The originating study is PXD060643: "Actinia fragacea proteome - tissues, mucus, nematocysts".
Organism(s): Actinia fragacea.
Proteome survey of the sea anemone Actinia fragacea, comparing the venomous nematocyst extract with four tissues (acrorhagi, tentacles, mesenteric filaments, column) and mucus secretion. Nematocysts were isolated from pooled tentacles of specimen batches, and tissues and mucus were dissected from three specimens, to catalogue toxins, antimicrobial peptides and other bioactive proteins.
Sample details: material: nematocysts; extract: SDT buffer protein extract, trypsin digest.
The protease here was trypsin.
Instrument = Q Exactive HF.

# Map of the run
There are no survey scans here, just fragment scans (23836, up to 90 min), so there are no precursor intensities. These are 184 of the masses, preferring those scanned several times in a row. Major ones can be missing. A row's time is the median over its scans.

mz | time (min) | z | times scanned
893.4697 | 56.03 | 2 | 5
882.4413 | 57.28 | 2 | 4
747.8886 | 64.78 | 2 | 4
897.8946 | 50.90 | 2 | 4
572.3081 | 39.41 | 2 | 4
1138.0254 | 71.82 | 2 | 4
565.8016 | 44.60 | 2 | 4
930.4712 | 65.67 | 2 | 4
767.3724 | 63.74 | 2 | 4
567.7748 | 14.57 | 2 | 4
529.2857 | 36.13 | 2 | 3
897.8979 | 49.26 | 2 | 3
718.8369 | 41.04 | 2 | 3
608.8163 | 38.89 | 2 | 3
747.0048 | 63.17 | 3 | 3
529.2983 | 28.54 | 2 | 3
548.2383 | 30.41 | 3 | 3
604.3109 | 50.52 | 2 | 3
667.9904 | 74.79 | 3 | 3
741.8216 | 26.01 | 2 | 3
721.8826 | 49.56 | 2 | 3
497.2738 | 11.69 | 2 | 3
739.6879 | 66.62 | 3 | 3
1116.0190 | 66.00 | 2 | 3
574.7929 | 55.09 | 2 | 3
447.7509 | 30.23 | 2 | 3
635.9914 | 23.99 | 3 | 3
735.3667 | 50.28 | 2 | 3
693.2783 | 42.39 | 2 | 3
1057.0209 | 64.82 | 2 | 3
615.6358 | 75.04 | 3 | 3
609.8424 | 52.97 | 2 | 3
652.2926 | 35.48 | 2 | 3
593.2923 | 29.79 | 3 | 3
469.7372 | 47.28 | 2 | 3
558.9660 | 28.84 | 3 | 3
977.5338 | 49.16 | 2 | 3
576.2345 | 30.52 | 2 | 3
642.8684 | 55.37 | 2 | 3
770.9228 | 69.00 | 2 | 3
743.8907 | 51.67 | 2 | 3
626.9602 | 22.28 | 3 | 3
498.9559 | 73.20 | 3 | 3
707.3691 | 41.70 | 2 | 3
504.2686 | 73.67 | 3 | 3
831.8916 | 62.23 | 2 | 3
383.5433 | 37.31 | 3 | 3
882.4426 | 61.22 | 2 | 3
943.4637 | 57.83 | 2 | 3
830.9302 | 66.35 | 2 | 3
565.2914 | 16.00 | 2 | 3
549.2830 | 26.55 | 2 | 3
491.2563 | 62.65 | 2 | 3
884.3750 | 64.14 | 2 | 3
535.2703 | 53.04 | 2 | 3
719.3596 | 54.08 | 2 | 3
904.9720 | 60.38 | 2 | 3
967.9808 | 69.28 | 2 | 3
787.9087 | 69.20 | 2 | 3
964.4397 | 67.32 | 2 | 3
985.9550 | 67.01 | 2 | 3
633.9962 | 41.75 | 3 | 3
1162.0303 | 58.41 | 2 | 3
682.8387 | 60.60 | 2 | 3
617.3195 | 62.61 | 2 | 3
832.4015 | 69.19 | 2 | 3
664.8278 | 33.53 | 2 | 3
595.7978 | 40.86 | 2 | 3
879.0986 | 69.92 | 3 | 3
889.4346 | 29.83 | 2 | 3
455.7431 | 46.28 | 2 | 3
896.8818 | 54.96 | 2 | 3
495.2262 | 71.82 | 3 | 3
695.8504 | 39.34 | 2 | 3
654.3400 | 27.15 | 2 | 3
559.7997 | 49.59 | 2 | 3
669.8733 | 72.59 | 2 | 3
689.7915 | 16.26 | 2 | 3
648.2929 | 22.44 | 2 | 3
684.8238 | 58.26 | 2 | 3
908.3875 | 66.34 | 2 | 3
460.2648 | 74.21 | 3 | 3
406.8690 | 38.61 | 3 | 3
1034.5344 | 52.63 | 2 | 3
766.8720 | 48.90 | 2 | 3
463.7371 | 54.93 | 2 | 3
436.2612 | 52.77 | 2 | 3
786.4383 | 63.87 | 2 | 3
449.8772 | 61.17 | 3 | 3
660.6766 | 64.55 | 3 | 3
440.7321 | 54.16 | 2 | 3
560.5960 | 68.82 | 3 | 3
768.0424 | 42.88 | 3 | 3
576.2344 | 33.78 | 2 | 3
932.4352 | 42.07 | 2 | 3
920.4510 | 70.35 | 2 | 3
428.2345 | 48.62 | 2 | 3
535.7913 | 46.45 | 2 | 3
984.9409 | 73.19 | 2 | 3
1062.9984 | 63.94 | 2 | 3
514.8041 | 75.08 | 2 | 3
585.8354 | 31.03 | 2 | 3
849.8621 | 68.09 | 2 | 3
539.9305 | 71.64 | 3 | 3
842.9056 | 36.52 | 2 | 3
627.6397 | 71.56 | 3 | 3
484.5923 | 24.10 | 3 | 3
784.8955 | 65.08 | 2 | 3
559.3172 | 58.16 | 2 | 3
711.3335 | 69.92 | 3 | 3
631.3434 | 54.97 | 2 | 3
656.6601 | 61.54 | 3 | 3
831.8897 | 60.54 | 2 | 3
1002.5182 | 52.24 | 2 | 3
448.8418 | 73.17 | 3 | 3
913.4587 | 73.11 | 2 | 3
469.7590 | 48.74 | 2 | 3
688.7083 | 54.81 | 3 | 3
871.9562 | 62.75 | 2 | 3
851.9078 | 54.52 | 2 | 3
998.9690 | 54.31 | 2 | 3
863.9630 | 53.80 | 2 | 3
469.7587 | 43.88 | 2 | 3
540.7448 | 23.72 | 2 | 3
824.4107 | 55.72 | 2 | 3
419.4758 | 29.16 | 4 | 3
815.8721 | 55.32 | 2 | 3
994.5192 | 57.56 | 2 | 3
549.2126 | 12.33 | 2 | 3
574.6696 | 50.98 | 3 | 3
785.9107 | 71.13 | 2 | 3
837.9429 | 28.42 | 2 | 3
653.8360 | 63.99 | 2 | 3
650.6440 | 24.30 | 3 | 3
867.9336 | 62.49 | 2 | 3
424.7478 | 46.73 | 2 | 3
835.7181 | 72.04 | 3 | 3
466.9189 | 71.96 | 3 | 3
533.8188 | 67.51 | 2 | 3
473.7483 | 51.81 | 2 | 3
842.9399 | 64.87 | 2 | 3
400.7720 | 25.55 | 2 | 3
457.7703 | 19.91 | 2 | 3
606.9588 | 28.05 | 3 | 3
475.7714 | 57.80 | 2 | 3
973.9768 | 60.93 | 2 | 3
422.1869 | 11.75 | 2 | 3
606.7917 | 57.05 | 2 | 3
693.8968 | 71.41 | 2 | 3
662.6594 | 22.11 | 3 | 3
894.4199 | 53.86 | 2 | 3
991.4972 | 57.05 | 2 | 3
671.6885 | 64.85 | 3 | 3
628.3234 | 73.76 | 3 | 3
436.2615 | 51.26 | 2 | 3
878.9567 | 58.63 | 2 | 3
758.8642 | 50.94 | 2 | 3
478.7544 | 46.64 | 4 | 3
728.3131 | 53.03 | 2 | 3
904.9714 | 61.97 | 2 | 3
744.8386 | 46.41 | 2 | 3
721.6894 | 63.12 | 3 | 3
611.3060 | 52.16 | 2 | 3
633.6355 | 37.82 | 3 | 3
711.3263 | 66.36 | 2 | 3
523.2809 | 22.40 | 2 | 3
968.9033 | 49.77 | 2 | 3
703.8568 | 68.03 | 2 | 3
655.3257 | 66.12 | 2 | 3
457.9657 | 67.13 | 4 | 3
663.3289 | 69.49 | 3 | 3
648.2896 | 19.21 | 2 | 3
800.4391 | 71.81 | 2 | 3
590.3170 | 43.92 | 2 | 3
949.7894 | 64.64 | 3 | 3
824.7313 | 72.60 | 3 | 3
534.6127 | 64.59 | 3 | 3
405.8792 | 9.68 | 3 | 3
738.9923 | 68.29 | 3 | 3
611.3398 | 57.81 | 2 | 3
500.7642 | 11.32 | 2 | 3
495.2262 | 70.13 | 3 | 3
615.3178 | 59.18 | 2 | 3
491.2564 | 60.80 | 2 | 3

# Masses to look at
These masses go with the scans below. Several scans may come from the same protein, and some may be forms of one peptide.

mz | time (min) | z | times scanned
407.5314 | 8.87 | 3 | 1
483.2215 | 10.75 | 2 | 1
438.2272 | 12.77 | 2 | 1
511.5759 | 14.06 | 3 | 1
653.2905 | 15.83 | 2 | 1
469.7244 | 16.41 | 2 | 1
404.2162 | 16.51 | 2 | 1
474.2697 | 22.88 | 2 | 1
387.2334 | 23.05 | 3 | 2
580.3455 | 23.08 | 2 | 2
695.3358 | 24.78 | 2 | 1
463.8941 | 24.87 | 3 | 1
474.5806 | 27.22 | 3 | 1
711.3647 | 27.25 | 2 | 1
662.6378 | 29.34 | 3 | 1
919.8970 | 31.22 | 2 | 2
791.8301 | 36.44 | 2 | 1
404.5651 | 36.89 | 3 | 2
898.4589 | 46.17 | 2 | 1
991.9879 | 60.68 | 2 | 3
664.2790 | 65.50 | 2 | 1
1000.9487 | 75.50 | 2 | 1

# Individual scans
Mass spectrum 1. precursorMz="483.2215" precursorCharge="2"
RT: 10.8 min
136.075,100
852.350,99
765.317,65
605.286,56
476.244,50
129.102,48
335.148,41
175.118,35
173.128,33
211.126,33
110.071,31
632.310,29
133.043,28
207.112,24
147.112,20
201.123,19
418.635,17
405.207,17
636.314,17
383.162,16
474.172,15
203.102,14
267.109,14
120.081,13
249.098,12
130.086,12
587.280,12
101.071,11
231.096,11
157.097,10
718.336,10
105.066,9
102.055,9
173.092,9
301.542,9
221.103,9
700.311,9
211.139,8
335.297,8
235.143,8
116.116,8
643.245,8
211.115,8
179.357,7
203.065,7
Rank 1: LSC(cam)EATER
Confidence: secure
Protein: Fascin (LOC116297236, A0A6P8I187, Actinia tenebrosa)
Explained peaks: 175.118: y1; 405.207: y3; 476.244: y4; 605.286: y5; 765.317: y6; 383.162: y6++; 852.350: y7; 201.123: b2; 587.280: y5-H2O; 173.128: a2; 102.055: E immonium; 133.043: C(cam) immonium

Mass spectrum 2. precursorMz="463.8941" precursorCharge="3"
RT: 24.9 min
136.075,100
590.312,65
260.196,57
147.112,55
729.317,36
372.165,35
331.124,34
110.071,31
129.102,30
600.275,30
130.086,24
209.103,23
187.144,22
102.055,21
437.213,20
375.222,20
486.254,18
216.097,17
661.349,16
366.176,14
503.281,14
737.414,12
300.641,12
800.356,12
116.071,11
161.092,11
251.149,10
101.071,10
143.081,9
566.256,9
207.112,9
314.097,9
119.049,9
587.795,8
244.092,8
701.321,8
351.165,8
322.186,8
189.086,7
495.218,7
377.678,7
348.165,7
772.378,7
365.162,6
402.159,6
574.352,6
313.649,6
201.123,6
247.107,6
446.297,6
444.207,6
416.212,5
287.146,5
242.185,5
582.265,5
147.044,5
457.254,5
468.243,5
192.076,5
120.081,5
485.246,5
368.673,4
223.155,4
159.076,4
Rank 1: YAHLDEASQDIK
Confidence: secure
Protein: Fascin (LOC116297236, A0A6P8I187, Actinia tenebrosa)
Explained peaks: 147.112: y1; 260.196: y2; 375.222: y3; 503.281: y4; 590.312: y5; 661.349: y6; 372.165: b3; 485.246: b4; 600.275: b5; 300.641: b5++; 729.317: b6; 365.162: b6++; 800.356: b7; 129.102: y1-H2O; 130.086: y1-NH3; 242.185: y2-H2O; 486.254: y4-NH3; 287.146: y5-NH3++; 772.378: y7-H2O; 444.207: y8-H2O++; 582.265: b5-H2O; 207.112: a2; 457.254: a4; 701.321: a6; 159.076: AS internal; 209.103: AH internal; 216.097: SQ internal; 223.155: HL-CO internal; 244.092: QD internal; 251.149: HL internal; 322.186: AHL internal; 331.124: SQD internal; 366.176: HLD internal; 402.159: ASQD internal; 437.213: AHLD internal; 495.218: HLDE internal; 101.071: Q immonium; 102.055: E immonium; 110.071: H immonium; 136.075: Y immonium

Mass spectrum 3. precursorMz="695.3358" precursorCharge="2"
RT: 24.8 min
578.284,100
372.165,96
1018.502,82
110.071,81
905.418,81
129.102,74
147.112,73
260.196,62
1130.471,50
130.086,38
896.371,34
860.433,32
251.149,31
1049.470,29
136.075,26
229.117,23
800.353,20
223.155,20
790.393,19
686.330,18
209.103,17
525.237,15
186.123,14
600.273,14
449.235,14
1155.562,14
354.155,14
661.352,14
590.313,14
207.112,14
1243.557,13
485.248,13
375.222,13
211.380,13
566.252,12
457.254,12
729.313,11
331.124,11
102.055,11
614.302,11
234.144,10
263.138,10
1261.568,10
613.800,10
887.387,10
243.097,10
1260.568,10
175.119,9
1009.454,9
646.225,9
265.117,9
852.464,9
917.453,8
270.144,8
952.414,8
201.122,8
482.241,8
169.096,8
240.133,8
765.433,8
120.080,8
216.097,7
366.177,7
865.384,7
The same neutral mass as scan 2, at another charge and at about the same time. Shared peaks include scan 2's b5, b6, b7, y1, y2, y3, y5 and y6.
Rank 1: YAHLDEASQDIK
Confidence: secure
Protein: Fascin (LOC116297236, A0A6P8I187, Actinia tenebrosa)
Explained peaks: 147.112: y1; 260.196: y2; 375.222: y3; 590.313: y5; 661.352: y6; 790.393: y7; 905.418: y8; 1018.502: y9; 1155.562: y10; 578.284: y10++; 613.800: y11++; 372.165: b3; 485.248: b4; 600.273: b5; 729.313: b6; 800.353: b7; 887.387: b8; 1130.471: b10; 1243.557: b11; 129.102: y1-H2O; 130.086: y1-NH3; 354.155: b3-H2O; 207.112: a2; 457.254: a4; 686.330: p-H2O++; 201.122: LD-CO internal; 209.103: AH internal; 216.097: SQ internal; 223.155: HL-CO internal; 229.117: LD internal; 251.149: HL internal; 331.124: SQD internal; 366.177: HLD internal; 102.055: E immonium; 110.071: H immonium; 136.075: Y immonium; 614.302: y11++ iso1

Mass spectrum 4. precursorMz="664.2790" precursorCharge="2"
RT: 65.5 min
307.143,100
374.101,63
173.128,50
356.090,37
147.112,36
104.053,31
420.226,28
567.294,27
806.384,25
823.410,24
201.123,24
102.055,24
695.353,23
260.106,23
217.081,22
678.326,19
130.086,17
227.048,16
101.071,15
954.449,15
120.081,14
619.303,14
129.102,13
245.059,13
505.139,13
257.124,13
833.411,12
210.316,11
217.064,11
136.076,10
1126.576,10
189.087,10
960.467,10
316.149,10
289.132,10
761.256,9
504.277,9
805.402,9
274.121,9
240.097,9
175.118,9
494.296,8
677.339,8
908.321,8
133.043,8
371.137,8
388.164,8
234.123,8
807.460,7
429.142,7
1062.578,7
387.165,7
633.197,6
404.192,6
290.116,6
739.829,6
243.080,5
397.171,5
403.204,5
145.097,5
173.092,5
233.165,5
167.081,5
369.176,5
Rank 1: no reliable match

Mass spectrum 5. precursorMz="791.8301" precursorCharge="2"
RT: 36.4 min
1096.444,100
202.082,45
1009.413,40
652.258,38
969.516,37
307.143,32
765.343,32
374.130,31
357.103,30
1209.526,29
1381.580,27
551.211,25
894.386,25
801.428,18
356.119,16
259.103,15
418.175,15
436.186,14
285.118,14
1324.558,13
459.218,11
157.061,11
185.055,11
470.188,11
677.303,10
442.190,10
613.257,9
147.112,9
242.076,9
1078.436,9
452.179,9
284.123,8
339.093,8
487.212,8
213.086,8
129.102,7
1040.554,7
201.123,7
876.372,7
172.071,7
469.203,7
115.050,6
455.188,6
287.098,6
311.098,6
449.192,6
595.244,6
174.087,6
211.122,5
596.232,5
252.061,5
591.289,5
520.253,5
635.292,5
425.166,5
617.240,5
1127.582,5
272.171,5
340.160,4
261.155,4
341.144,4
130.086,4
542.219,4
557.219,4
Rank 1: SNGDLSDELTDEC(cam)K
Confidence: secure
Protein: Fascin (LOC116297236, A0A6P8I187, Actinia tenebrosa)
Explained peaks: 147.112: y1; 307.143: y2; 436.186: y3; 551.211: y4; 652.258: y5; 765.343: y6; 894.386: y7; 1009.413: y8; 1096.444: y9; 1209.526: y10; 1324.558: y11; 1381.580: y12; 202.082: b2; 259.103: b3; 374.130: b4; 487.212: b5; 129.102: y1-H2O; 130.086: y1-NH3; 418.175: y3-H2O; 876.372: y7-H2O; 1078.436: y9-H2O; 185.055: b2-NH3; 242.076: b3-NH3; 356.119: b4-H2O; 357.103: b4-NH3; 469.203: b5-H2O; 470.188: b5-NH3; 557.219: b6-NH3; 174.087: a2; 459.218: a5; 172.071: NG internal; 201.123: LS internal; 287.098: NGD internal

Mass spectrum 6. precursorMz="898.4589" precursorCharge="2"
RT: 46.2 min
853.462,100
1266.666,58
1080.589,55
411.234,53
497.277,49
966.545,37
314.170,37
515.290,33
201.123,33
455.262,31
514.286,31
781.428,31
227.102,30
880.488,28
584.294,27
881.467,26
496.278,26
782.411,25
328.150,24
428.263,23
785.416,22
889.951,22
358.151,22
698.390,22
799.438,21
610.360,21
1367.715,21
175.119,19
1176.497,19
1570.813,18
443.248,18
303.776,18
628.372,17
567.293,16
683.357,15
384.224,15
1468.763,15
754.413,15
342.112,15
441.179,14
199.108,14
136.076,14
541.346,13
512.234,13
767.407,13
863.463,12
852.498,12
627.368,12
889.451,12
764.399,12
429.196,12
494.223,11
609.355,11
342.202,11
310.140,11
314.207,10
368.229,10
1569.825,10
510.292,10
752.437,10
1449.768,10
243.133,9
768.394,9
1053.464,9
Rank 1: PETTTWNIGLVNHASR
Confidence: secure
Protein: Fascin (LOC116297236, A0A6P8I187, Actinia tenebrosa)
Explained peaks: 175.119: y1; 584.294: y5; 683.357: y6; 853.462: y8; 966.545: y9; 1080.589: y10; 1266.666: y11; 1367.715: y12; 1468.763: y13; 785.416: y14++; 227.102: b2; 328.150: b3; 429.196: b4; 310.140: b3-H2O; 512.234: b5-H2O; 199.108: a2; 889.451: p-H2O++; 889.951: p-NH3++; 384.224: GLVN internal

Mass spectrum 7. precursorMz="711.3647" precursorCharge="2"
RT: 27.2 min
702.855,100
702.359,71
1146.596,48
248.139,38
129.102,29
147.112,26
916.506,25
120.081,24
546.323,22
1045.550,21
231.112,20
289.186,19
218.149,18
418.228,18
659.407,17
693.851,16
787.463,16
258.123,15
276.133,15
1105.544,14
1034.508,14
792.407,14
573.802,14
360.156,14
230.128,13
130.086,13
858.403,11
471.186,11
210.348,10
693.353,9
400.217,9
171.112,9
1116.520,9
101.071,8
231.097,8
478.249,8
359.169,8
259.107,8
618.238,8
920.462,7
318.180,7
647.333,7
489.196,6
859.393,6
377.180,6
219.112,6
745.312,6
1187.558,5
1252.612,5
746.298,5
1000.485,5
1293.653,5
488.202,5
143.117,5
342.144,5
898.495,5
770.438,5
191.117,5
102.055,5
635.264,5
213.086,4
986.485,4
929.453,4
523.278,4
Rank 1: QFTEEQLKEAAK
Confidence: secure
Protein: Myophilin-like isoform X1 (LOC116302598, A0A6P8IMJ4, Actinia tenebrosa)
Explained peaks: 147.112: y1; 218.149: y2; 289.186: y3; 418.228: y4; 546.323: y5; 659.407: y6; 787.463: y7; 916.506: y8; 1045.550: y9; 523.278: y9++; 1146.596: y10; 573.802: y10++; 1293.653: y11; 647.333: y11++; 276.133: b2; 377.180: b3; 635.264: b5; 129.102: y1-H2O; 130.086: y1-NH3; 400.217: y4-H2O; 770.438: y7-NH3; 898.495: y8-H2O; 258.123: b2-H2O; 259.107: b2-NH3; 359.169: b3-H2O; 360.156: b3-NH3; 489.196: b4-NH3; 618.238: b5-NH3; 745.312: b6-H2O; 746.298: b6-NH3; 858.403: b7-H2O; 986.485: b8-H2O; 1116.520: b9-NH3; 1187.558: b10-NH3; 101.071: a1; 248.139: a2; 702.359: p-H2O++; 702.855: p-NH3++; 213.086: TE-H2O internal; 231.097: TE internal; 102.055: E immonium; 120.081: F immonium

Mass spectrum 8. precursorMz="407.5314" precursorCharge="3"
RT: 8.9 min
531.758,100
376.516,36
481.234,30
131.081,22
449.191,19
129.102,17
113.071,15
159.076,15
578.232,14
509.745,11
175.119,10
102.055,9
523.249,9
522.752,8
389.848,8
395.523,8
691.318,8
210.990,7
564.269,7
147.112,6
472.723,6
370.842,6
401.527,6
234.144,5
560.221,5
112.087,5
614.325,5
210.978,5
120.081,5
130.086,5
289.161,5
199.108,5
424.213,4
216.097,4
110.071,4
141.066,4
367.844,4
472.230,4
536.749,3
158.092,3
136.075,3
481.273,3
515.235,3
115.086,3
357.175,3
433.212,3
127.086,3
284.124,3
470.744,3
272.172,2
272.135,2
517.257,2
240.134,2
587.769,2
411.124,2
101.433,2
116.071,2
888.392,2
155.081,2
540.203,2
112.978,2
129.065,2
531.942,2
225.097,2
Rank 1: GTTNRLEC(cam)NR
Confidence: secure
Protein: Fascin (LOC116297236, A0A6P8I187, Actinia tenebrosa)
Explained peaks: 175.119: y1; 289.161: y2; 449.191: y3; 225.097: y3++; 578.232: y4; 691.318: y5; 424.213: y6++; 481.234: y7++; 531.758: y8++; 159.076: b2; 158.092: y1-NH3; 272.135: y2-NH3; 560.221: y4-H2O; 472.230: y7-H2O++; 472.723: y7-NH3++; 522.752: y8-H2O++; 523.249: y8-NH3++; 141.066: b2-H2O; 131.081: a2; 401.527: p-H2O+++; 216.097: TN internal; 102.055: E immonium; 112.087: R-NH3 immonium

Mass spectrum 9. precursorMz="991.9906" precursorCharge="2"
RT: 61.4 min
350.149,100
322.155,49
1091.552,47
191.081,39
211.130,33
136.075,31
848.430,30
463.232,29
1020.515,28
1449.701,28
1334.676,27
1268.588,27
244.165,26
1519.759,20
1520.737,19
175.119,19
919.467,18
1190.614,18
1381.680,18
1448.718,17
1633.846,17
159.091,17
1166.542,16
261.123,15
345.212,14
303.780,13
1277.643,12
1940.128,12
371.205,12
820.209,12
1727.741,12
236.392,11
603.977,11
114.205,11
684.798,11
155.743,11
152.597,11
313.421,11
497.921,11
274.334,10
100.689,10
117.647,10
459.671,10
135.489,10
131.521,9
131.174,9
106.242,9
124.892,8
Rank 1: YWLAN(deam)GSVATASSSEITPK
Confidence: probable
Protein: Fascin (LOC116297236, A0A6P8I187, Actinia tenebrosa)
Explained peaks: 244.165: y2; 345.212: y3; 848.430: y8; 919.467: y9; 1020.515: y10; 1091.552: y11; 1190.614: y12; 1277.643: y13; 1334.676: y14; 1449.701: y15; 1520.737: y16; 350.149: b2; 463.232: b3; 322.155: a2; 371.205: WLA internal; 136.075: Y immonium; 159.091: W immonium

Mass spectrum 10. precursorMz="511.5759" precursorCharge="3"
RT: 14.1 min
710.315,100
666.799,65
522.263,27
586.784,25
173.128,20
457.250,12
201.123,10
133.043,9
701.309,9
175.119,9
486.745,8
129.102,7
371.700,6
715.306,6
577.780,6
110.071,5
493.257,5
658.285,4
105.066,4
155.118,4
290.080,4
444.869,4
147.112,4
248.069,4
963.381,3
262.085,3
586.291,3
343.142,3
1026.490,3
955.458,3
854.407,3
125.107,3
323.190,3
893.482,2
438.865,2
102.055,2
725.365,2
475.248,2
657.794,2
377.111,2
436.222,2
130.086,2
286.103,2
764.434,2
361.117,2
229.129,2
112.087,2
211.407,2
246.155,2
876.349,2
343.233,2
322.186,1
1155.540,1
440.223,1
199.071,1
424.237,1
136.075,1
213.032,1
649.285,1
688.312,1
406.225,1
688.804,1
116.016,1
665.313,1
Relative to scan 1, the neutral mass is about 567.28 Da heavier. Shared peaks include that scan's b2 and y1. Shifted by that mass, divided by the ion's charge: that scan's y6++ to 666.799 (y11++ here).
Rank 1: LSC(cam)EATEREPNAR
Confidence: secure
Protein: Fascin (LOC116297236, A0A6P8I187, Actinia tenebrosa)
Explained peaks: 175.119: y1; 246.155: y2; 457.250: y4; 229.129: y4++; 586.291: y5; 371.700: y6++; 436.222: y7++; 486.745: y8++; 522.263: y9++; 586.784: y10++; 666.799: y11++; 444.869: y11+++; 710.315: y12++; 201.123: b2; 440.223: y4-NH3; 725.365: y6-NH3; 854.407: y7-NH3; 955.458: y8-NH3; 1026.490: y9-NH3; 1155.540: y10-NH3; 577.780: y10-H2O++; 657.794: y11-H2O++; 658.285: y11-NH3++; 701.309: y12-H2O++; 343.142: b3-H2O; 173.128: a2; 248.069: SC(cam) internal; 262.085: C(cam)E-CO internal; 290.080: C(cam)E internal; 361.117: C(cam)EA internal; 377.111: SC(cam)E internal; 102.055: E immonium; 112.087: R-NH3 immonium; 133.043: C(cam) immonium

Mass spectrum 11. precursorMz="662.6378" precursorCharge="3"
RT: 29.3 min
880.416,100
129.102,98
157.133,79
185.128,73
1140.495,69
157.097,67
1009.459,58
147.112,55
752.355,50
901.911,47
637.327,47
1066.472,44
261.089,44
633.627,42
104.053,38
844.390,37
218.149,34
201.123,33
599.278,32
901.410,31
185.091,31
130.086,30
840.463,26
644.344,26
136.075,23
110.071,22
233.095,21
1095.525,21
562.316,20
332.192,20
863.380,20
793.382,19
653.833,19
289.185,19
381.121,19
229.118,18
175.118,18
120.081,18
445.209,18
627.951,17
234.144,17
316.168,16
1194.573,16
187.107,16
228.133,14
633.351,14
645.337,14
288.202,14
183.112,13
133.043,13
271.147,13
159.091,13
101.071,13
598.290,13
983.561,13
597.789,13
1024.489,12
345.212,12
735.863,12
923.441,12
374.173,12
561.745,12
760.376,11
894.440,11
Rank 1: SPNGC(cam)YLKGEQN(deam)GTFNAK
Confidence: secure
Protein: Fascin (LOC116297236, A0A6P8I187, Actinia tenebrosa)
Explained peaks: 147.112: y1; 218.149: y2; 332.192: y3; 637.327: y6; 752.355: y7; 880.416: y8; 1009.459: y9; 1066.472: y10; 1194.573: y11; 597.789: y11++; 735.863: y13++; 844.390: y15++; 901.410: y16++; 633.627: y17+++; 185.091: b2; 129.102: y1-H2O; 130.086: y1-NH3; 201.123: y2-NH3; 863.380: y8-NH3; 157.097: a2; 381.121: GC(cam)Y internal; 101.071: Q immonium; 120.081: F immonium; 133.043: C(cam) immonium; 136.075: Y immonium; 598.290: y11++ iso1; 901.911: y16++ iso1

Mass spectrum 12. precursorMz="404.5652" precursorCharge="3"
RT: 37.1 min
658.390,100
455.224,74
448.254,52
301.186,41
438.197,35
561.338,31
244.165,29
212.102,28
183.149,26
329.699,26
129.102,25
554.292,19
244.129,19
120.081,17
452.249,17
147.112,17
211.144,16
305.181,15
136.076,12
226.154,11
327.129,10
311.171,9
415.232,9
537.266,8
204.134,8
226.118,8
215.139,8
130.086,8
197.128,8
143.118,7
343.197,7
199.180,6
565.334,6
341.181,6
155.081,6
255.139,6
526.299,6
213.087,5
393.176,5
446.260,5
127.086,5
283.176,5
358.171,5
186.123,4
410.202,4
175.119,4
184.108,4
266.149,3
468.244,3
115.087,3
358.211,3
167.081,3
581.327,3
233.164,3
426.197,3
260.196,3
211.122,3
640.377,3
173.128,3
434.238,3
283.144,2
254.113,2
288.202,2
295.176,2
Rank 1: KDPNVPLFGPK
Confidence: secure
Protein: Myophilin-like isoform X1 (LOC116302598, A0A6P8IMJ4, Actinia tenebrosa)
Explained peaks: 147.112: y1; 244.165: y2; 301.186: y3; 448.254: y4; 561.338: y5; 658.390: y6; 329.699: y6++; 244.129: b2; 341.181: b3; 455.224: b4; 554.292: b5; 129.102: y1-H2O; 130.086: y1-NH3; 226.154: y2-H2O; 283.176: y3-H2O; 226.118: b2-H2O; 438.197: b4-NH3; 537.266: b5-NH3; 526.299: a5; 127.086: GP-CO internal; 155.081: GP internal; 183.149: PL-CO internal; 184.108: PN-CO internal; 197.128: VP internal; 211.144: PL internal; 212.102: PN internal; 213.087: DP internal; 311.171: PNV internal; 327.129: DPN internal; 358.211: PLF internal; 415.232: PLFG internal; 426.197: DPNV internal; 120.081: F immonium

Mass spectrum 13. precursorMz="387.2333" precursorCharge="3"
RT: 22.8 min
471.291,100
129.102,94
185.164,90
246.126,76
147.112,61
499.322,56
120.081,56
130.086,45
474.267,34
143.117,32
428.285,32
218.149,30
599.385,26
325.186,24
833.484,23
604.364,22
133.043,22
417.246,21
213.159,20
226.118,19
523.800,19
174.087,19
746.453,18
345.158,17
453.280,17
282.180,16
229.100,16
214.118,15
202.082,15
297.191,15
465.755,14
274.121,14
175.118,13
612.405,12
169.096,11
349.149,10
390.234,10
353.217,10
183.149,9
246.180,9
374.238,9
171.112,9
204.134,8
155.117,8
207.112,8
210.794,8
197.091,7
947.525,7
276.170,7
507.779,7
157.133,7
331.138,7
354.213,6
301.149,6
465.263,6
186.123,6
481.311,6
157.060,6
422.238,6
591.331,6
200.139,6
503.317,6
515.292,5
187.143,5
Rank 1: IVNSFKPGAVK
Confidence: secure
Protein: Myophilin-like isoform X1 (LOC116302598, A0A6P8IMJ4, Actinia tenebrosa)
Explained peaks: 147.112: y1; 246.180: y2; 374.238: y4; 471.291: y5; 599.385: y6; 746.453: y7; 833.484: y8; 417.246: y8++; 947.525: y9; 474.267: y9++; 523.800: y10++; 213.159: b2; 422.238: b8++; 129.102: y1-H2O; 130.086: y1-NH3; 465.263: y9-H2O++; 465.755: y9-NH3++; 515.292: y10-NH3++; 185.164: a2; 143.117: AV-CO internal; 171.112: AV internal; 174.087: NS-CO internal; 186.123: VN-CO internal; 202.082: NS internal; 214.118: VN internal; 226.118: PGA internal; 276.170: FK internal; 301.149: VNS internal; 325.186: PGAV internal; 331.138: NSF-H2O internal; 349.149: NSF internal; 354.213: KPGA internal; 120.081: F immonium

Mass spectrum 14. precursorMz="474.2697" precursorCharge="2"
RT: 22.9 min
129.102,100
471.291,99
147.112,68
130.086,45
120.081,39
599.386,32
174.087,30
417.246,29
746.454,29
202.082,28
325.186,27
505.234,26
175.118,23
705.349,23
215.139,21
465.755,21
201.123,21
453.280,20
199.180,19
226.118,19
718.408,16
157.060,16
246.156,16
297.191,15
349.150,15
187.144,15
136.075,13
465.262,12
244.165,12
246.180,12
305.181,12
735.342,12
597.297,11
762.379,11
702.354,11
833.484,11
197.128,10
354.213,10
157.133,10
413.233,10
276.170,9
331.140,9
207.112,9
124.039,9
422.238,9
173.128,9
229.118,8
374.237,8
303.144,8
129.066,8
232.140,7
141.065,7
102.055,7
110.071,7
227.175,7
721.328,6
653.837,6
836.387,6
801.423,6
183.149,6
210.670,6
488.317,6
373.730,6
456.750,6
Compared with scan 13, the neutral mass is about 212.15 Da lighter. Shared peaks include scan 13's y1, y2, y4, y5, y6, y7, y8 and y8++.
Rank 1: NSFKPGAVK
Confidence: secure
Protein: Myophilin-like isoform X1 (LOC116302598, A0A6P8IMJ4, Actinia tenebrosa)
Explained peaks: 147.112: y1; 246.180: y2; 374.237: y4; 471.291: y5; 599.386: y6; 746.454: y7; 373.730: y7++; 833.484: y8; 417.246: y8++; 202.082: b2; 349.150: b3; 702.354: b7; 801.423: b8; 129.102: y1-H2O; 130.086: y1-NH3; 331.140: b3-H2O; 174.087: a2; 465.262: p-H2O++; 465.755: p-NH3++; 129.066: GA internal; 226.118: PGA internal; 276.170: FK internal; 325.186: PGAV internal; 354.213: KPGA internal; 120.081: F immonium

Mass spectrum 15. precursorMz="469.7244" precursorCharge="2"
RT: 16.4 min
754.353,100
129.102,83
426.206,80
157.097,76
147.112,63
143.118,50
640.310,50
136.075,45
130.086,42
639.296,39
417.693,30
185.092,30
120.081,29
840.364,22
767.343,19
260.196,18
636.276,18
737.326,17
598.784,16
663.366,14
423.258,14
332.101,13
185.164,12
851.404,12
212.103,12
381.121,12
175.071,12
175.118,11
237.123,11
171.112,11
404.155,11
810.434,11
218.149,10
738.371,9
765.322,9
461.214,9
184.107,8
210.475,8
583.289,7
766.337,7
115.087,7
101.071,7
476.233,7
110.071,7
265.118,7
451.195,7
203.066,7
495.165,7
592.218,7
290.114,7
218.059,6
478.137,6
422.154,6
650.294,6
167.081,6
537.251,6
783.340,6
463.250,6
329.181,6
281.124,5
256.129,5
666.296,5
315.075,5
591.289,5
Rank 1: SPNGC(cam)YLK
Confidence: secure
Protein: Fascin (LOC116297236, A0A6P8I187, Actinia tenebrosa)
Explained peaks: 147.112: y1; 260.196: y2; 423.258: y3; 583.289: y4; 640.310: y5; 754.353: y6; 851.404: y7; 426.206: y7++; 185.092: b2; 129.102: y1-H2O; 130.086: y1-NH3; 737.326: y6-NH3; 417.693: y7-NH3++; 167.081: b2-H2O; 281.124: b3-H2O; 157.097: a2; 461.214: p-NH3++; 184.107: PN-CO internal; 212.103: PN internal; 218.059: GC(cam) internal; 332.101: NGC(cam) internal; 381.121: GC(cam)Y internal; 495.165: NGC(cam)Y internal; 592.218: PNGC(cam)Y internal; 136.075: Y immonium
Probable co-eluting peptide: VGFGQC(cam)SGK/2 at m/z 470.22, with 451.195: y4; 636.276: y6; 783.340: y7; 840.364: y8

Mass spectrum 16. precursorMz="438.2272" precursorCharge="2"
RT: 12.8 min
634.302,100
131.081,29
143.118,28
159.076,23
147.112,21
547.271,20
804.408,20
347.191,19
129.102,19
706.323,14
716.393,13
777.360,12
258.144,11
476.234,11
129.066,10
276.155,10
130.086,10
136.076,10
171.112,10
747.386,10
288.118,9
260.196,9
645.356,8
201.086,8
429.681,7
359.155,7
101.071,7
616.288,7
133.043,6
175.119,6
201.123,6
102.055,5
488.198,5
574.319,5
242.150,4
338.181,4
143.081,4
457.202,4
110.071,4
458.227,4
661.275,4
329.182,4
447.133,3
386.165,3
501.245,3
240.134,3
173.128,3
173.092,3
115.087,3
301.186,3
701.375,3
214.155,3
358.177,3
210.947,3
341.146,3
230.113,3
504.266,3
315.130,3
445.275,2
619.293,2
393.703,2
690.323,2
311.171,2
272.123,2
Rank 1: AGISAEAEK
Confidence: secure
Protein: Myophilin-like isoform X1 (LOC116302598, A0A6P8IMJ4, Actinia tenebrosa)
Explained peaks: 147.112: y1; 276.155: y2; 347.191: y3; 476.234: y4; 547.271: y5; 634.302: y6; 747.386: y7; 804.408: y8; 129.066: b2; 242.150: b3; 329.182: b4; 129.102: y1-H2O; 130.086: y1-NH3; 258.144: y2-H2O; 458.227: y4-H2O; 616.288: y6-H2O; 393.703: y8-H2O++; 311.171: b4-H2O; 101.071: a2; 214.155: a3; 301.186: a4; 131.081: SA-CO internal; 159.076: SA internal; 173.092: AE-CO internal; 173.128: IS-CO internal; 201.086: AE internal; 201.123: IS internal; 272.123: AEA internal; 288.118: SAE internal; 359.155: SAEA internal; 102.055: E immonium
Probable co-eluting peptide: VASDEDLK/2 at m/z 438.72, with 171.112: b2; 260.196: y2; 504.266: y4; 619.293: y5; 706.323: y6; 777.360: y7

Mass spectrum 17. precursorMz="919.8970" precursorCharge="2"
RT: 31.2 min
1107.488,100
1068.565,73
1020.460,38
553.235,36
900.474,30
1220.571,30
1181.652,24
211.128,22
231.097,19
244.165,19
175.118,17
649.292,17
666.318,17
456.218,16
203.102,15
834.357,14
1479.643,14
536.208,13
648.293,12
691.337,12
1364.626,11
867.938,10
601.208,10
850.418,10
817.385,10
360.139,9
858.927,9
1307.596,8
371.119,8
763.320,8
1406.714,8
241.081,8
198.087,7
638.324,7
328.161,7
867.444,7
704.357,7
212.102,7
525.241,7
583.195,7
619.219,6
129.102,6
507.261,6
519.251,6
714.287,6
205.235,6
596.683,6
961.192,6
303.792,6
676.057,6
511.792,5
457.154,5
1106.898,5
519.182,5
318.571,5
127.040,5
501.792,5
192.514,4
Rank 1: TEEDGSISVSADETGADR
Confidence: secure
Protein: Fascin (LOC116297236, A0A6P8I187, Actinia tenebrosa)
Explained peaks: 175.118: y1; 519.251: y5; 648.293: y6; 763.320: y7; 834.357: y8; 1020.460: y10; 1107.488: y11; 1220.571: y12; 1307.596: y13; 1364.626: y14; 1479.643: y15; 231.097: b2; 360.139: b3; 619.219: b6; 457.154: b4-H2O; 601.208: b6-H2O; 714.287: b7-H2O; 203.102: a2

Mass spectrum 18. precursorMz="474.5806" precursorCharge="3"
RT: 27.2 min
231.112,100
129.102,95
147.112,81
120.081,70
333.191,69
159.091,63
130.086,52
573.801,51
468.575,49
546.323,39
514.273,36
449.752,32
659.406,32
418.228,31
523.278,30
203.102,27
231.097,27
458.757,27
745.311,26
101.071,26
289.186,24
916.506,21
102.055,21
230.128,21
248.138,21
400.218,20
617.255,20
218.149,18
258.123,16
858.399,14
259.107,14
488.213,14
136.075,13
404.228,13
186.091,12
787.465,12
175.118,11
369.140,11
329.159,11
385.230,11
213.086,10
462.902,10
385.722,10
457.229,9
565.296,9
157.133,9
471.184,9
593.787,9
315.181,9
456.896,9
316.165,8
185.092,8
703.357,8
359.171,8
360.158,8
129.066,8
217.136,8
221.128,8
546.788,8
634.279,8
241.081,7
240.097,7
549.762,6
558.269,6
Same neutral mass as scan 7, at another charge and at about the same time. Recurring here: scan 7's y3, y4, y5, y6, y7, y8, y9++ and y10++.
Rank 1: QFTEEQLKEAAK
Confidence: secure
Protein: Myophilin-like isoform X1 (LOC116302598, A0A6P8IMJ4, Actinia tenebrosa)
Explained peaks: 147.112: y1; 218.149: y2; 289.186: y3; 418.228: y4; 546.323: y5; 659.406: y6; 787.465: y7; 916.506: y8; 458.757: y8++; 523.278: y9++; 573.801: y10++; 129.102: y1-H2O; 130.086: y1-NH3; 400.218: y4-H2O; 385.230: y7-H2O++; 385.722: y7-NH3++; 449.752: y8-H2O++; 514.273: y9-H2O++; 258.123: b2-H2O; 259.107: b2-NH3; 359.171: b3-H2O; 360.158: b3-NH3; 488.213: b4-H2O; 617.255: b5-H2O; 745.311: b6-H2O; 858.399: b7-H2O; 558.269: b9-H2O++; 593.787: b10-H2O++; 101.071: a1; 248.138: a2; 468.575: p-H2O+++; 203.102: TE-CO internal; 213.086: TE-H2O internal; 231.097: TE internal; 102.055: E immonium; 120.081: F immonium

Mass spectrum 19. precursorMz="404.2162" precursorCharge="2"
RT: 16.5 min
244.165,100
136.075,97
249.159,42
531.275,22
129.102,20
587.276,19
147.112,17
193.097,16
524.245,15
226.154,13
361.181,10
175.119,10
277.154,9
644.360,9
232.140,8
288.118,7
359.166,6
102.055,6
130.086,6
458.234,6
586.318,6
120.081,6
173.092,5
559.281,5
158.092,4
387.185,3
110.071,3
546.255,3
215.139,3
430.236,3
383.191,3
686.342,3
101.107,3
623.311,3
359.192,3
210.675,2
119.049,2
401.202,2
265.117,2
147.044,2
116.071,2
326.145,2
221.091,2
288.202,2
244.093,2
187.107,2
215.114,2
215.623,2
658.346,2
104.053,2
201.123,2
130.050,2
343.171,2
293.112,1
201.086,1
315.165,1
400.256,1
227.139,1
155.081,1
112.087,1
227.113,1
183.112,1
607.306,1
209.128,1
Rank 1: YLTADPK
Confidence: secure
Protein: Fascin (LOC116297236, A0A6P8I187, Actinia tenebrosa)
Explained peaks: 147.112: y1; 244.165: y2; 359.192: y3; 531.275: y5; 644.360: y6; 277.154: b2; 129.102: y1-H2O; 130.086: y1-NH3; 226.154: y2-H2O; 227.139: y2-NH3; 546.255: b5-H2O; 249.159: a2; 155.081: TA-H2O internal; 173.092: TA internal; 215.139: LT internal; 288.118: TAD internal; 401.202: LTAD internal; 101.107: K immonium; 136.075: Y immonium

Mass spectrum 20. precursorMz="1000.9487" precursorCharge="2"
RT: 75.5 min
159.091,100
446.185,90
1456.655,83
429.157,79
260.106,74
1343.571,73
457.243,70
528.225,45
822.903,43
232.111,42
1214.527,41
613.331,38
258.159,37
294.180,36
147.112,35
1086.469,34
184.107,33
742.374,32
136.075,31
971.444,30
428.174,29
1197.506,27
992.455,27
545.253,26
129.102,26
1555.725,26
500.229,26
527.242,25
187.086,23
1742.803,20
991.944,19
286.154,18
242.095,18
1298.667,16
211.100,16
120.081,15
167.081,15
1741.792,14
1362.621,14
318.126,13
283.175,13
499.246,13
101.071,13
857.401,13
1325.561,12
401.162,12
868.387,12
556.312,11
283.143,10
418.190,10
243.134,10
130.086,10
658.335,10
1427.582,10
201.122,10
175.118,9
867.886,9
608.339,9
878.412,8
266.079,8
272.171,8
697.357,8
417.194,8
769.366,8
Rank 1: QMWVLEQDNDEGVYFK
Confidence: probable
Protein: Fascin (LOC116297236, A0A6P8I187, Actinia tenebrosa)
Explained peaks: 147.112: y1; 294.180: y2; 457.243: y3; 556.312: y4; 613.331: y5; 742.374: y6; 857.401: y7; 971.444: y8; 1086.469: y9; 1214.527: y10; 1343.571: y11; 1456.655: y12; 1555.725: y13; 1741.792: y14; 260.106: b2; 446.185: b3; 545.253: b4; 658.335: b5; 129.102: y1-H2O; 130.086: y1-NH3; 1197.506: y10-NH3; 1325.561: y11-H2O; 242.095: b2-H2O; 428.174: b3-H2O; 429.157: b3-NH3; 527.242: b4-H2O; 528.225: b4-NH3; 769.366: b6-H2O; 1427.582: b12-H2O; 101.071: a1; 232.111: a2; 418.190: a3; 991.944: p-H2O++; 243.134: LE internal; 258.159: WV-CO internal; 286.154: WV internal; 318.126: MW internal; 417.194: MWV internal; 120.081: F immonium; 136.075: Y immonium; 159.091: W immonium; 1742.803: y14 iso1

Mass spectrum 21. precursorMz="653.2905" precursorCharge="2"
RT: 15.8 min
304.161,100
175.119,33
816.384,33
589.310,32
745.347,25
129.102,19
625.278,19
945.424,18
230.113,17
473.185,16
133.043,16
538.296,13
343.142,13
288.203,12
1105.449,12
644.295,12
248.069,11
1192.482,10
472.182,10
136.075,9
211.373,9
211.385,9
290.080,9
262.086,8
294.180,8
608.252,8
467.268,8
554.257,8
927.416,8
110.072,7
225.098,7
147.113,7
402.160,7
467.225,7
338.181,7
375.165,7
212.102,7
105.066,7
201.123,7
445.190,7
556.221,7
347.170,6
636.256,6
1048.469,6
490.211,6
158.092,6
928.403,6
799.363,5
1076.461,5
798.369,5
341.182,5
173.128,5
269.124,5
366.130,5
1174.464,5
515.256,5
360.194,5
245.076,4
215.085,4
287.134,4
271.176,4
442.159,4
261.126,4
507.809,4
Compared with scan 1, the neutral mass is about 340.14 Da heavier. Shared peaks include scan 1's b2. Moved by the same mass: that scan's y1 to 515.256 (y4 here), y3 to 745.347 (y6 here), y4 to 816.384 (y7 here), y5 to 945.424 (y8 here), y6 to 1105.449 (y9 here).
Rank 1: LSC(cam)EATEREPN
Confidence: secure
Protein: Fascin (LOC116297236, A0A6P8I187, Actinia tenebrosa)
Explained peaks: 230.113: y2; 515.256: y4; 644.295: y5; 745.347: y6; 816.384: y7; 945.424: y8; 1105.449: y9; 1192.482: y10; 201.123: b2; 1076.461: b9; 212.102: y2-H2O; 798.369: y7-H2O; 799.363: y7-NH3; 927.416: y8-H2O; 928.403: y8-NH3; 1174.464: y10-H2O; 343.142: b3-H2O; 472.182: b4-H2O; 173.128: a2; 1048.469: a9; 133.043: C(cam) immonium

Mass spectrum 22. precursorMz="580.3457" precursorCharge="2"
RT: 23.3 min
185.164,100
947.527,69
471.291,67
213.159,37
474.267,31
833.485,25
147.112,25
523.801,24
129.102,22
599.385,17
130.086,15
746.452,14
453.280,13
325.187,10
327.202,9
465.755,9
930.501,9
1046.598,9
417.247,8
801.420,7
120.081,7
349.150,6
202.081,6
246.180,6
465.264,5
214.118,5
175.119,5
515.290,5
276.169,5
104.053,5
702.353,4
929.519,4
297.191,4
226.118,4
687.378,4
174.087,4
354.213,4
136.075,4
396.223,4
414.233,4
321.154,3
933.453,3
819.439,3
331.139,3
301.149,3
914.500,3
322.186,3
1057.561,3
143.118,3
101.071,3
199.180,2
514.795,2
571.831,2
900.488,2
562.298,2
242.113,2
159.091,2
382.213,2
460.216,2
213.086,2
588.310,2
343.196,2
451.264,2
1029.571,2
The same neutral mass as scan 13, at another charge. The peaks in common include scan 13's y5, y6, y7, y8, y8++, y9, y9++ and y10++.
Rank 1: IVNSFKPGAVK
Confidence: secure
Protein: Myophilin-like isoform X1 (LOC116302598, A0A6P8IMJ4, Actinia tenebrosa)
Explained peaks: 147.112: y1; 246.180: y2; 471.291: y5; 599.385: y6; 746.452: y7; 833.485: y8; 417.247: y8++; 947.527: y9; 474.267: y9++; 1046.598: y10; 523.801: y10++; 213.159: b2; 327.202: b3; 414.233: b4; 914.500: b9; 129.102: y1-H2O; 130.086: y1-NH3; 929.519: y9-H2O; 930.501: y9-NH3; 465.264: y9-H2O++; 465.755: y9-NH3++; 1029.571: y10-NH3; 514.795: y10-H2O++; 515.290: y10-NH3++; 396.223: b4-H2O; 185.164: a2; 571.831: p-NH3++; 174.087: NS-CO internal; 202.081: NS internal; 214.118: VN internal; 226.118: PGA internal; 276.169: FK internal; 301.149: VNS internal; 325.187: PGAV internal; 331.139: NSF-H2O internal; 349.150: NSF internal; 354.213: KPGA internal; 120.081: F immonium

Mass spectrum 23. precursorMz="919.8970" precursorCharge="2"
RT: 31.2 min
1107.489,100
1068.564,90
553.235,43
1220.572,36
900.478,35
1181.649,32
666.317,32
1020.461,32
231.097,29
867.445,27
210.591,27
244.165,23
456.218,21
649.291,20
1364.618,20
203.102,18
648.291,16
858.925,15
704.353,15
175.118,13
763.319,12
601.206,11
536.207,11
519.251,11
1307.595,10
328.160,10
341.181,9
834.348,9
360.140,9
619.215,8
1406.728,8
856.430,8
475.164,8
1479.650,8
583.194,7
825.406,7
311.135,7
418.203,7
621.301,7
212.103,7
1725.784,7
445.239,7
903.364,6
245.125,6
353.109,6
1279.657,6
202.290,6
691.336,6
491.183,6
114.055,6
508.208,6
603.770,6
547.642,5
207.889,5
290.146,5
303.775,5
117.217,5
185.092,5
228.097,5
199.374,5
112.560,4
Same precursor as scan 17 and at about the same time. The peaks in common include that scan's y7, y8, y10, y11, y12, y13, y14 and y15.
Rank 1: TEEDGSISVSADETGADR
Confidence: secure
Protein: Fascin (LOC116297236, A0A6P8I187, Actinia tenebrosa)
Explained peaks: 175.118: y1; 290.146: y2; 418.203: y4; 519.251: y5; 648.291: y6; 763.319: y7; 834.348: y8; 1020.461: y10; 1107.489: y11; 1220.572: y12; 1307.595: y13; 1364.618: y14; 1479.650: y15; 231.097: b2; 360.140: b3; 475.164: b4; 619.215: b6; 601.206: b6-H2O; 203.102: a2

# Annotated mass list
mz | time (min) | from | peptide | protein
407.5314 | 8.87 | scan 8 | GTTNRLEC(cam)NR | Fascin (A0A6P8I187)
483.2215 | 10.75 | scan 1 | LSC(cam)EATER | Fascin (A0A6P8I187)
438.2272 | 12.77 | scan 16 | AGISAEAEK | Myophilin-like isoform X1 (A0A6P8IMJ4)
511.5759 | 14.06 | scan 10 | LSC(cam)EATEREPNAR | Fascin (A0A6P8I187)
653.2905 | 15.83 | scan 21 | LSC(cam)EATEREPN | Fascin (A0A6P8I187)
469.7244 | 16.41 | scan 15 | SPNGC(cam)YLK | Fascin (A0A6P8I187)
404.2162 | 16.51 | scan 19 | YLTADPK | Fascin (A0A6P8I187)
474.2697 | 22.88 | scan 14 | NSFKPGAVK | Myophilin-like isoform X1 (A0A6P8IMJ4)
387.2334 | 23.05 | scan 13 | IVNSFKPGAVK | Myophilin-like isoform X1 (A0A6P8IMJ4)
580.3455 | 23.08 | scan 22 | IVNSFKPGAVK | Myophilin-like isoform X1 (A0A6P8IMJ4)
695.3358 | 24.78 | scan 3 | YAHLDEASQDIK | Fascin (A0A6P8I187)
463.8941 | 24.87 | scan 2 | YAHLDEASQDIK | Fascin (A0A6P8I187)
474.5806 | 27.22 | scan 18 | QFTEEQLKEAAK | Myophilin-like isoform X1 (A0A6P8IMJ4)
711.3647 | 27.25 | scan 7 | QFTEEQLKEAAK | Myophilin-like isoform X1 (A0A6P8IMJ4)
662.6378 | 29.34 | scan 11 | SPNGC(cam)YLKGEQN(deam)GTFNAK | Fascin (A0A6P8I187)
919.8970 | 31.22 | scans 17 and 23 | TEEDGSISVSADETGADR | Fascin (A0A6P8I187)
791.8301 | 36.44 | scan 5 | SNGDLSDELTDEC(cam)K | Fascin (A0A6P8I187)
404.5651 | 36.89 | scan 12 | KDPNVPLFGPK | Myophilin-like isoform X1 (A0A6P8IMJ4)
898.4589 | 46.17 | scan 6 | PETTTWNIGLVNHASR | Fascin (A0A6P8I187)
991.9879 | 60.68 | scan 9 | YWLAN(deam)GSVATASSSEITPK | Fascin (A0A6P8I187)
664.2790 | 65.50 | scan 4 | unknown | -
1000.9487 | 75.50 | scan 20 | QMWVLEQDNDEGVYFK | Fascin (A0A6P8I187)

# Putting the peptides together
- Scans 1, 2, 3, 5, 6, 8, 9, 10, 11, 15, 17, 19, 20, 21 and 23: 13 peptides of Fascin (LOC116297236, A0A6P8I187, Actinia tenebrosa). These scans cover residues 2-17, 39-54, 60-66, 69-81, 140-151, 185-198, 299-317, 383-392, 419-436 and 451-468 of its 479 residues.
- Scans 7, 12, 13, 14, 16, 18 and 22: 5 peptides of Myophilin-like isoform X1 (LOC116302598, A0A6P8IMJ4, Actinia tenebrosa). These scans cover residues 8-16, 68-78, 139-149 and 157-168 of its 171 residues.